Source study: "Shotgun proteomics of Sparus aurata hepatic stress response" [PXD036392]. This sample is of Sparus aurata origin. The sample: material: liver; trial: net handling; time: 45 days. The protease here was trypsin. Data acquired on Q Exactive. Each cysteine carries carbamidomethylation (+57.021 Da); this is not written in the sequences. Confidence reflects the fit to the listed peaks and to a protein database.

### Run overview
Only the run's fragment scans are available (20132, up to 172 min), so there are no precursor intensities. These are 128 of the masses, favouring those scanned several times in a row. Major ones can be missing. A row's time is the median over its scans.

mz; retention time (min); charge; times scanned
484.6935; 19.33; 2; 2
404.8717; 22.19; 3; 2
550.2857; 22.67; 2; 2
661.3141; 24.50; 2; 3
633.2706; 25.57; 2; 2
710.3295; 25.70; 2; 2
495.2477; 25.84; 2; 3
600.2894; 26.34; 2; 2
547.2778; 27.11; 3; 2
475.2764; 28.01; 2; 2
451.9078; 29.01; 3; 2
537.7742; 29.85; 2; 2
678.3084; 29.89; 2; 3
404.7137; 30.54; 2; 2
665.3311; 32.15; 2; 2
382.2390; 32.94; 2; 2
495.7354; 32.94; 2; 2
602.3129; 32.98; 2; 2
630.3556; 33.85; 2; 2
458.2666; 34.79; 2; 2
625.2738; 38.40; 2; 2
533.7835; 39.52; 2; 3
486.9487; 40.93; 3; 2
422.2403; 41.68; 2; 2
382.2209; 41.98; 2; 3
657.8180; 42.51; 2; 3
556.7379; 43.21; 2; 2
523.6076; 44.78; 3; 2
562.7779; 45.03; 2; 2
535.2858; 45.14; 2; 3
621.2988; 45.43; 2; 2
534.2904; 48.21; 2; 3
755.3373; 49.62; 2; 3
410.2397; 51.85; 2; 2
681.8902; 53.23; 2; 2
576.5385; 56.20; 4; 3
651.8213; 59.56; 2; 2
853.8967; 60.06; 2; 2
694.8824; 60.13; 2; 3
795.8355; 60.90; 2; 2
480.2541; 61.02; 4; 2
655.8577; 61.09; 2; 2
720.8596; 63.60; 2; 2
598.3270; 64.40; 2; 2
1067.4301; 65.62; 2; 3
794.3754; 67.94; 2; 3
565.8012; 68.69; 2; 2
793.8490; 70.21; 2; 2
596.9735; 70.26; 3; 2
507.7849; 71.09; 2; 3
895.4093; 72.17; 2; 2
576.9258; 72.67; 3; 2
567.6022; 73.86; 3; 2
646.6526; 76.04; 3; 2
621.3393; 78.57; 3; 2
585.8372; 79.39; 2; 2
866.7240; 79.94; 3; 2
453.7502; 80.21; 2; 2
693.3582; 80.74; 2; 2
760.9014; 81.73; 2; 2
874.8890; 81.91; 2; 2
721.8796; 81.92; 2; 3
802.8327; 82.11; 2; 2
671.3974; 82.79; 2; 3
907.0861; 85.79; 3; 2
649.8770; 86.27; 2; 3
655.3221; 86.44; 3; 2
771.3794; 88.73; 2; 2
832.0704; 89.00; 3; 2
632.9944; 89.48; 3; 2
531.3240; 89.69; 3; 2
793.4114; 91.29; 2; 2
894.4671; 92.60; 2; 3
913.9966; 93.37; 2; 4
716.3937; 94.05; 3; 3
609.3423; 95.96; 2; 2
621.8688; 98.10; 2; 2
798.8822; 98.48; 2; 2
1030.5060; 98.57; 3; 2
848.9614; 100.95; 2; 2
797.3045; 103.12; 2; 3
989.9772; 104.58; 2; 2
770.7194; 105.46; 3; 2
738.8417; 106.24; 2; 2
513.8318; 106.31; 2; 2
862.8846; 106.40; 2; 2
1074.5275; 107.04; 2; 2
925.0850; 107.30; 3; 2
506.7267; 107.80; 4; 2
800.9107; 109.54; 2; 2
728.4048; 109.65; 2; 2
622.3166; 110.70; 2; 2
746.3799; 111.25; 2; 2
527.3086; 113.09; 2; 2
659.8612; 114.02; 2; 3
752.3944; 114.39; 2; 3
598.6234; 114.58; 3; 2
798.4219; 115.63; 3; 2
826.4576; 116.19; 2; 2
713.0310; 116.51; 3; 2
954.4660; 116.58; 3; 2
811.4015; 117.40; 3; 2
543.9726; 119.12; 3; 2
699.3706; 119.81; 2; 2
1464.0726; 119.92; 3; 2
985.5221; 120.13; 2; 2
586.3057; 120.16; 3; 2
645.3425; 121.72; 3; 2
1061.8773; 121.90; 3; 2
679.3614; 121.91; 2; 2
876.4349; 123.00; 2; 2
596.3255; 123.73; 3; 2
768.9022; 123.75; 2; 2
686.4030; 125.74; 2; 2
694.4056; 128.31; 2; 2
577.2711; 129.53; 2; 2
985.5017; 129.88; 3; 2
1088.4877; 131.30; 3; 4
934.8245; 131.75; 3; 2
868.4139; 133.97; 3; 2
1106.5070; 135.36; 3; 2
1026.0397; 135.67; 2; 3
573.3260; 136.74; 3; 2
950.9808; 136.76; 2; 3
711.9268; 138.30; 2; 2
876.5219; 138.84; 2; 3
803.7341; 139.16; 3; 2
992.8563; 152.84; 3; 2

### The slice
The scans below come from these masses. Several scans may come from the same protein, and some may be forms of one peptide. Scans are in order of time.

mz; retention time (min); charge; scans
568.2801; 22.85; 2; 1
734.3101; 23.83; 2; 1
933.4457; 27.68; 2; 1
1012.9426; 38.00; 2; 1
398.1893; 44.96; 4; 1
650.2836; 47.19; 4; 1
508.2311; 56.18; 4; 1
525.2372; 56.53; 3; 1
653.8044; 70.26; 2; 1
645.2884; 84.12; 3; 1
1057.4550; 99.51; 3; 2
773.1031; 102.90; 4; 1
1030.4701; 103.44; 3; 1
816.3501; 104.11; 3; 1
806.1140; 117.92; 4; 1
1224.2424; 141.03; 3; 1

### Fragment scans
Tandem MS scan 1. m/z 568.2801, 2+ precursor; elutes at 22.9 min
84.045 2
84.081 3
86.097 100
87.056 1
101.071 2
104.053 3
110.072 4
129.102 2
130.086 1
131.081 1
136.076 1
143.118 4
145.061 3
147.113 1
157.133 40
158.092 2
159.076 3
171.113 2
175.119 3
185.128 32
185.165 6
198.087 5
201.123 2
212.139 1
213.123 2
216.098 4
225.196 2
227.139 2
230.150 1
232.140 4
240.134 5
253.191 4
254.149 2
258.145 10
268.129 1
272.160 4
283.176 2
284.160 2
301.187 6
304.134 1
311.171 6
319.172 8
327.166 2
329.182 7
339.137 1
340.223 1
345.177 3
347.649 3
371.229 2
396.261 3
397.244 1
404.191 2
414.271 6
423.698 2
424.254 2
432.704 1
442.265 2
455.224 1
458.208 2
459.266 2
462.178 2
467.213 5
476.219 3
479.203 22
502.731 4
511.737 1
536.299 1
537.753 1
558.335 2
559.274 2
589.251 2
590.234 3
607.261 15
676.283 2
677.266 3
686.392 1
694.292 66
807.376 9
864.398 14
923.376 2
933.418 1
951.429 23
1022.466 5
Interpretation: LASGLSQCSGR
Reliability: 0.99
Could also be: none
Matched peaks: 84.05 [Q-NH3 immonium], 86.10 [L/I immonium], 101.07 [Q immonium], 131.08 [AS-CO internal], 143.12 [GL-CO internal], 145.06 [SG internal], 157.13 [a2], 158.09 [y1-NH3], 159.08 [AS internal], 171.11 [GL internal], 175.12 [y1], 185.13 [b2], 198.09 [SQ-H2O internal], 201.12 [LS internal], 216.10 [SQ internal], 232.14 [y2], 240.13 [SGL-H2O internal], 254.15 [b3-H2O], 258.15 [SGL internal], 272.16 [b3], 301.19 [a4], 304.13 [y5²⁺], 311.17 [b4-H2O], 319.17 [y3], 329.18 [b4], 339.14 [y6-NH3²⁺], 345.18 [SGLS internal], 347.65 [y6²⁺], 404.19 [y7²⁺], 414.27 [a5], 423.70 [y8-H2O²⁺], 424.25 [b5-H2O], 432.70 [y8²⁺], 442.27 [b5], 462.18 [y4-NH3], 467.21 [y9-H2O²⁺], 476.22 [y9²⁺], 479.20 [y4], 502.73 [y10-H2O²⁺], 511.74 [y10²⁺], 559.27 [precursor-H2O²⁺], 589.25 [y5-H2O], 590.23 [y5-NH3], 607.26 [y5], 676.28 [y6-H2O], 677.27 [y6-NH3], 694.29 [y6], 807.38 [y7], 864.40 [y8], 933.42 [y9-H2O], 951.43 [y9], 1022.47 [y10]

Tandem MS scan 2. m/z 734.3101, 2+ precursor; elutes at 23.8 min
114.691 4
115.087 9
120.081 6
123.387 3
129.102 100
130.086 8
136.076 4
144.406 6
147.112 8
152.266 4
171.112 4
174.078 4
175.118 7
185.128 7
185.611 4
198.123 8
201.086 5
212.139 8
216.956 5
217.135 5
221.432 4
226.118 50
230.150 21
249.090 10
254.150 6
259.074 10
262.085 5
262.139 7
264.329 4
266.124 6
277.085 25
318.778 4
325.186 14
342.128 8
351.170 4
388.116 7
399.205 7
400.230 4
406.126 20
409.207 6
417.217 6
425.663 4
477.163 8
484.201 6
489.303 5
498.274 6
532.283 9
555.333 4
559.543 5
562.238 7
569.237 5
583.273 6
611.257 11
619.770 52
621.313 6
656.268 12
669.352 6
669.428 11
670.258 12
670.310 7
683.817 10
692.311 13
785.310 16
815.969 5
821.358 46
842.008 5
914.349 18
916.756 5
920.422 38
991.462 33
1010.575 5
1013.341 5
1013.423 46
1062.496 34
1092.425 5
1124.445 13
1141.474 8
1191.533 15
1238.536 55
Interpretation: M[Oxidation]EEAAVECSGNVR
Reliability: 0.90
Could also be: none
Matched peaks: 175.12 [y1], 249.09 [a2], 259.07 [b2-H2O], 277.09 [b2], 342.13 [b3-CH4SO], 388.12 [b3-H2O], 406.13 [b3], 477.16 [b4], 484.20 [b5-CH4SO], 532.28 [y5], 583.27 [b6-CH4SO], 692.31 [y6], 821.36 [y7], 920.42 [y8], 991.46 [y9], 1062.50 [y10], 1191.53 [y11]
Likely also present: TKPQVEESCFDK/2 at m/z 734.34, with 147.11 [y1], 230.15 [b2], 262.14 [y2], 409.21 [y3], 569.24 [y4], 656.27 [y5], 785.31 [y6], 914.35 [y7], 1013.42 [y8], 1141.47 [y9], 1238.54 [y10]

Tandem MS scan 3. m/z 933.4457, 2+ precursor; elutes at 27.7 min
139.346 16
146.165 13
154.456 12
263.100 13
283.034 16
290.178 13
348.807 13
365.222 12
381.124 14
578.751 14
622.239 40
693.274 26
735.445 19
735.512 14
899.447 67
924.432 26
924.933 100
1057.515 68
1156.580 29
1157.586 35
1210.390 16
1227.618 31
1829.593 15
Interpretation: QVGCGHAVSAPTNAHFGR
Reliability: 0.60
Could also be: none of these, probability 0.40
Matched peaks: 622.24 [b6-NH3], 693.27 [b7-NH3], 899.45 [y8], 924.43 [precursor-H2O²⁺], 924.93 [precursor-NH3²⁺], 1057.52 [y10], 1156.58 [y11], 1157.59 [y11 iso1], 1227.62 [y12]

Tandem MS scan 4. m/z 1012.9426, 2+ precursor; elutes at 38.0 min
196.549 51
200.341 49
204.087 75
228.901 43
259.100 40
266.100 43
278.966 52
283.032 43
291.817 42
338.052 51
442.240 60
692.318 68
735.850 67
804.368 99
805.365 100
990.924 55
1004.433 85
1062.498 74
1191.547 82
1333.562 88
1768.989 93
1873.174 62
Compared with scan 2, the neutral mass is about 557.26 Da heavier. Shared peaks include scan 2's y6, y10 and y11.
Interpretation: TSNDRMEEAAVECSGNVR
Reliability: 0.60
Could also be: none of these, probability 0.40
Matched peaks: 692.32 [y6], 804.37 [y14²⁺], 1004.43 [precursor-NH3²⁺], 1062.50 [y10], 1191.55 [y11], 1333.56 [b12]

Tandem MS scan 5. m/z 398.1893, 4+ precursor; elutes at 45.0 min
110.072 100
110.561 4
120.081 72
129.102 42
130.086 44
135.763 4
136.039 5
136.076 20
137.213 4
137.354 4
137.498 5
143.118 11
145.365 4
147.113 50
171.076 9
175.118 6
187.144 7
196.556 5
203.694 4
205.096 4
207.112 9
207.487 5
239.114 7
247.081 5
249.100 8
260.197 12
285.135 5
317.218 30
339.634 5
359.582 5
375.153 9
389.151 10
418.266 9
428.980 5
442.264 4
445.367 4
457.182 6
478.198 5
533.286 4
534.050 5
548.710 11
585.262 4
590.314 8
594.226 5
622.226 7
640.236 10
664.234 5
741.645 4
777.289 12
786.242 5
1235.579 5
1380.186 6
Interpretation: NTHESFHFGDTGLK
Reliability: 0.90
Could also be: none
Matched peaks: 110.07 [H immonium], 120.08 [F immonium], 129.10 [y1-H2O], 130.09 [y1-NH3], 147.11 [y1], 205.10 [FG internal], 239.11 [TH internal], 260.20 [y2], 285.14 [FH internal], 317.22 [y3], 418.27 [y4], 457.18 [HFGD internal], 590.31 [y6]

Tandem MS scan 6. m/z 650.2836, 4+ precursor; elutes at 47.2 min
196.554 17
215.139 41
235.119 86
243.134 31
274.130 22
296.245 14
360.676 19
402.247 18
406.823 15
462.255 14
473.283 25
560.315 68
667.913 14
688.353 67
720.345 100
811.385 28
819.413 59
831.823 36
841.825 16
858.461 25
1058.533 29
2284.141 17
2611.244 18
Interpretation: HPTFGENNCGHGEDAGVVCSANIR
Reliability: 0.90
Could also be: none
Matched peaks: 235.12 [b2], 360.68 [y6²⁺], 402.25 [y3], 473.28 [y4], 560.32 [y5], 720.35 [y6], 819.41 [y7], 831.82 [b16-H2O²⁺]

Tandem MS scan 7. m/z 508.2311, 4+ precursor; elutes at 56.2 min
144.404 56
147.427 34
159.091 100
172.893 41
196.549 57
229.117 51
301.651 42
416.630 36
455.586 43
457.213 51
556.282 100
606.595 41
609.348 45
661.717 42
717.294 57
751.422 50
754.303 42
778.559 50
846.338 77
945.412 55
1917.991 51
Interpretation: GRDQVWLDDVECSGHEK
Reliability: 0.90
Could also be: none
Matched peaks: 159.09 [W immonium], 457.21 [b4], 556.28 [b5], 717.29 [y6], 846.34 [y7], 945.41 [y8]

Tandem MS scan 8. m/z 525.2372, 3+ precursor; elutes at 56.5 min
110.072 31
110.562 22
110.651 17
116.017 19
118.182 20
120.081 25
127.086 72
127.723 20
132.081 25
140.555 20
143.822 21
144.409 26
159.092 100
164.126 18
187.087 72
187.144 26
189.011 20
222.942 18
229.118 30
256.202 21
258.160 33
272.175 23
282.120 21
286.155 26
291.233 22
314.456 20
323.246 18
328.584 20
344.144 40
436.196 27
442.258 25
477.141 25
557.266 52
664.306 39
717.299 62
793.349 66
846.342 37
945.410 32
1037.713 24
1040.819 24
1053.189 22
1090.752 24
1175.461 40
Compared with scan 7, the neutral mass is about 456.21 Da lighter. Recurring here: scan 7's y6, y7 and y8.
Interpretation: VWLDDVECSGHEK
Reliability: 0.99
Could also be: none
Matched peaks: 110.07 [H immonium], 159.09 [W immonium], 258.16 [a2], 282.12 [SGH internal], 286.16 [b2], 344.14 [LDD internal], 557.27 [y5], 717.30 [y6], 846.34 [y7], 945.41 [y8], 1175.46 [y10]

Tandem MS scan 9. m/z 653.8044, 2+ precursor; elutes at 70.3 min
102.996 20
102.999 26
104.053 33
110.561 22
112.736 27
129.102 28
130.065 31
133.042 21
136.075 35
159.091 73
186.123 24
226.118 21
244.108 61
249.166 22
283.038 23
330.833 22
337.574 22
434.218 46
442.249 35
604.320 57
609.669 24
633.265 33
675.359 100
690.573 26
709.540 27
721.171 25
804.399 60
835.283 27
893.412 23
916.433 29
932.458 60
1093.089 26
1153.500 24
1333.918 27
Interpretation: WGMQEAAVVCR
Reliability: 0.99
Could also be: none
Matched peaks: 104.05 [M immonium], 133.04 [C(cam) immonium], 159.09 [W immonium], 244.11 [b2], 434.22 [y3], 604.32 [y5], 675.36 [y6], 804.40 [y7], 932.46 [y8]

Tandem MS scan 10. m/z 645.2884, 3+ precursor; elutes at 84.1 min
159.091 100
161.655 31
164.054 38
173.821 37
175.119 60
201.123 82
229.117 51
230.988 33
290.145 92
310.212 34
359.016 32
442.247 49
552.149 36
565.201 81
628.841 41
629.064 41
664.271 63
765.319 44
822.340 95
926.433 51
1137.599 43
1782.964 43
Interpretation: VELFHDGQWGTVCDDR
Reliability: 0.99
Could also be: none
Matched peaks: 159.09 [W immonium], 175.12 [y1], 201.12 [a2], 229.12 [b2], 290.15 [y2], 565.20 [y4], 664.27 [y5], 765.32 [y6], 822.34 [y7], 926.43 [b8]

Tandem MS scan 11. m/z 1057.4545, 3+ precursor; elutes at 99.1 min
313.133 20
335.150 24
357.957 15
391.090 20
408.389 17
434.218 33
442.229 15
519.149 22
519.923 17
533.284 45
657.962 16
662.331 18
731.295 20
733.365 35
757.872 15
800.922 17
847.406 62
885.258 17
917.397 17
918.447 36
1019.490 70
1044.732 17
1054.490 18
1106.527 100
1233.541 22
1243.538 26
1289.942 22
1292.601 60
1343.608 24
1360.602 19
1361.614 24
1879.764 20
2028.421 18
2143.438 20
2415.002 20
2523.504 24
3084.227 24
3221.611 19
Interpretation: VEVYHSDSWGTVCDDQWSTANAEVVCR
Reliability: 0.90
Could also be: none
Matched peaks: 335.15 [y2], 391.09 [CDD internal], 434.22 [y3], 519.15 [CDDQ internal], 533.28 [y4], 662.33 [y5], 733.37 [y6], 847.41 [y7], 917.40 [b8], 918.45 [y8], 1019.49 [y9], 1106.53 [y10], 1243.54 [b11-H2O], 1292.60 [y11], 1360.60 [b12], 1361.61 [b12 iso1]

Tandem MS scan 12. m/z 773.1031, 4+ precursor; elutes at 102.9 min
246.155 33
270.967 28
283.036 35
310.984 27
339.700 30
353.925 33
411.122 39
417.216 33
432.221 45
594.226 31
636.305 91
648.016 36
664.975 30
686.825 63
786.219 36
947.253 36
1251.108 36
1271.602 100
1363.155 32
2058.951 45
Interpretation: AEADVVCQEINCGTAVTPTEDLHFGEAR
Reliability: 0.60
Could also be: none of these, probability 0.40
Matched peaks: 246.16 [y2], 432.22 [y4], 636.31 [y11²⁺], 686.83 [y12²⁺], 1271.60 [y11]

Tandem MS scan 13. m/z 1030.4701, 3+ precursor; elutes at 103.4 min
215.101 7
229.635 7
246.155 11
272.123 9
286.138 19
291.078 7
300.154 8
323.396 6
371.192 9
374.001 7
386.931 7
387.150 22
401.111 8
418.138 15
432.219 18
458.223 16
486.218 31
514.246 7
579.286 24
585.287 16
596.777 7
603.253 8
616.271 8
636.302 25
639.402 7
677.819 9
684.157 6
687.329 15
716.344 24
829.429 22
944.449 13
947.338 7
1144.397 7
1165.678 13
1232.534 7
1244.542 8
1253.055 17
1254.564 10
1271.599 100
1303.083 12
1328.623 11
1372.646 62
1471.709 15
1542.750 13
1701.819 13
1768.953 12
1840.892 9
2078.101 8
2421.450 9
Interpretation: AEADVVCQEINCGTAVTPTEDLHFGEAR
Reliability: 0.99
Could also be: none
Matched peaks: 215.10 [DV internal], 246.16 [y2], 272.12 [b3], 286.14 [ADV internal], 300.15 [TPT internal], 371.19 [QEI internal], 387.15 [b4], 418.14 [CQE internal], 432.22 [y4], 458.22 [a5], 486.22 [b5], 579.29 [y5], 585.29 [b6], 636.30 [y11²⁺], 677.82 [y12-H2O²⁺], 716.34 [y6], 829.43 [y7], 944.45 [y8], 1244.54 [y22-NH3²⁺], 1253.06 [y22²⁺], 1254.56 [y11-NH3], 1271.60 [y11], 1372.65 [y12], 1471.71 [y13], 1542.75 [y14]

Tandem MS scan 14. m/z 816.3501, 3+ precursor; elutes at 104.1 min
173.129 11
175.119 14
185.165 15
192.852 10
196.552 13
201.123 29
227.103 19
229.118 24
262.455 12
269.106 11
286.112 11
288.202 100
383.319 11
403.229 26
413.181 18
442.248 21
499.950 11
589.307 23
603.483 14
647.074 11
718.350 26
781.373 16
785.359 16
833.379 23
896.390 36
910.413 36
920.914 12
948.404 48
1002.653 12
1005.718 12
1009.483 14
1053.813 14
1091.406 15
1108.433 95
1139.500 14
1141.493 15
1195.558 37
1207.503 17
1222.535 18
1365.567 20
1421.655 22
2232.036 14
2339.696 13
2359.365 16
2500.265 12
Interpretation: VEVMHDGQWGTVCDDEWDLR
Reliability: 0.99
Could also be: none
Matched peaks: 175.12 [y1], 201.12 [a2], 229.12 [b2], 269.11 [MH internal], 288.20 [y2], 403.23 [y3], 589.31 [y4], 718.35 [y5], 833.38 [y6], 896.39 [b8], 948.40 [y7], 1091.41 [y8-NH3], 1108.43 [y8], 1139.50 [b10], 1207.50 [y9], 1222.54 [b11-H2O], 1365.57 [y11]

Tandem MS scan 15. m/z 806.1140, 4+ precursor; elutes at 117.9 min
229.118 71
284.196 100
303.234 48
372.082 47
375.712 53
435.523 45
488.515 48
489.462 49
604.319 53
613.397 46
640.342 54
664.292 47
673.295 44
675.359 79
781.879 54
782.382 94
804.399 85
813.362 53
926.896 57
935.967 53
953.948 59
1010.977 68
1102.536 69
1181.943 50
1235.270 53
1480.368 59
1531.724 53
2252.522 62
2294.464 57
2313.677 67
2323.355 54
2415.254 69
Relative to scan 9, the neutral mass is about 1914.83 Da heavier. The peaks in common include scan 9's y5, y6 and y7.
Interpretation: VELFHDGQWGTVCDDRWGMQEAAVVCR
Reliability: 0.60
Could also be: none of these, probability 0.40
Matched peaks: 229.12 [b2], 604.32 [y5], 675.36 [y6], 804.40 [y7], 926.90 [y15²⁺]

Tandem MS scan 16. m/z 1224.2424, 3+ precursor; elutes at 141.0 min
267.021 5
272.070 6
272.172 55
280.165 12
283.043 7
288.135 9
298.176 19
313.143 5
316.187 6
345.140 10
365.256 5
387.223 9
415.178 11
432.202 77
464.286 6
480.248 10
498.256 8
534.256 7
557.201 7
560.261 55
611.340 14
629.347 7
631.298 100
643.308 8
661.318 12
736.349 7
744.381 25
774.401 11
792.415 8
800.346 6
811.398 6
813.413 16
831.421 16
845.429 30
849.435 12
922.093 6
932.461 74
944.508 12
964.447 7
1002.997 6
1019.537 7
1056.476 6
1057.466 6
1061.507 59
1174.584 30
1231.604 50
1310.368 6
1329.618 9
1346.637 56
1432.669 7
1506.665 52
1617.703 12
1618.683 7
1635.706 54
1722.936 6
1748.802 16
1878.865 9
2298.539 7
Interpretation: ITTIAEYGIGSGQTWTDQIECN[Deamidated]GLESTLAQCPR
Reliability: 0.99
Could also be: none
Matched peaks: 272.17 [y2], 288.14 [TW internal], 298.18 [b3-H2O], 316.19 [b3], 345.14 [TDQ internal], 387.22 [TTIA internal], 415.18 [y3-NH3], 432.20 [y3], 560.26 [y4], 611.34 [b6-H2O], 629.35 [b6], 631.30 [y5], 744.38 [y6], 774.40 [b7-H2O], 792.42 [b7], 831.42 [b8-H2O], 845.43 [y7], 849.44 [b8], 932.46 [y8], 944.51 [b9-H2O], 1019.54 [b10], 1061.51 [y9], 1174.58 [y10], 1231.60 [y11], 1329.62 [y12-NH3], 1346.64 [y12], 1506.67 [y13], 1617.70 [y14-H2O], 1618.68 [y14-NH3], 1635.71 [y14], 1748.80 [y15]

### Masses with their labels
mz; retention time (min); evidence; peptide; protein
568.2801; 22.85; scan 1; LASGLSQCSGR; a variant or close relative of Soluble scavenger receptor cysteine-rich domain-containing protein SSC5D (A0A671VY82)
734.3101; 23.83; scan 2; M[Oxidation]EEAAVECSGNVR; Soluble scavenger receptor cysteine-rich domain-containing protein SSC5D (A0A671VY82)
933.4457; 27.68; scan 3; QVGCGHAVSAPTNAHFGR (uncertain); a variant or close relative of Soluble scavenger receptor cysteine-rich domain-containing protein SSC5D (A0A671VY82), if the peptide is right
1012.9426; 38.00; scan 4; TSNDRMEEAAVECSGNVR (uncertain); Soluble scavenger receptor cysteine-rich domain-containing protein SSC5D (A0A671VY82), if the peptide is right
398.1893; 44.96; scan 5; NTHESFHFGDTGLK; Soluble scavenger receptor cysteine-rich domain-containing protein SSC5D (A0A671VY82)
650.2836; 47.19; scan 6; HPTFGENNCGHGEDAGVVCSANIR; a variant or close relative of Soluble scavenger receptor cysteine-rich domain-containing protein SSC5D (A0A671VY82)
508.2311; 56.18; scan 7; GRDQVWLDDVECSGHEK; Soluble scavenger receptor cysteine-rich domain-containing protein SSC5D (A0A671VY82)
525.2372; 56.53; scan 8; VWLDDVECSGHEK; Soluble scavenger receptor cysteine-rich domain-containing protein SSC5D (A0A671VY82)
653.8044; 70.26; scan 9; WGMQEAAVVCR; Soluble scavenger receptor cysteine-rich domain-containing protein SSC5D (A0A671VY82)
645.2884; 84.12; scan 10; VELFHDGQWGTVCDDR; Soluble scavenger receptor cysteine-rich domain-containing protein SSC5D (A0A671VY82)
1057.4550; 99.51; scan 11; VEVYHSDSWGTVCDDQWSTANAEVVCR; Soluble scavenger receptor cysteine-rich domain-containing protein SSC5D (A0A671VY82)
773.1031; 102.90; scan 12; AEADVVCQEINCGTAVTPTEDLHFGEAR (uncertain); Soluble scavenger receptor cysteine-rich domain-containing protein SSC5D (A0A671VY82), if the peptide is right
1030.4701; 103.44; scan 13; AEADVVCQEINCGTAVTPTEDLHFGEAR; Soluble scavenger receptor cysteine-rich domain-containing protein SSC5D (A0A671VY82)
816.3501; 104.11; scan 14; VEVMHDGQWGTVCDDEWDLR; Soluble scavenger receptor cysteine-rich domain-containing protein SSC5D (A0A671VY82)
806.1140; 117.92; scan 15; VELFHDGQWGTVCDDRWGMQEAAVVCR (uncertain); Soluble scavenger receptor cysteine-rich domain-containing protein SSC5D (A0A671VY82), if the peptide is right
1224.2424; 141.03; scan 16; ITTIAEYGIGSGQTWTDQIECN[Deamidated]GLESTLAQCPR; a variant or close relative of Soluble scavenger receptor cysteine-rich domain-containing protein SSC5D (A0A671VY82)

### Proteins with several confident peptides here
- Scans 1, 2, 5, 6, 7, 8, 9, 10, 11, 13, 14 and 16: 12 peptides of Soluble scavenger receptor cysteine-rich domain-containing protein SSC5D (LOC115573554, A0A671VY82) or of its close relatives. Scans 3, 4, 12 and 15 may belong here too.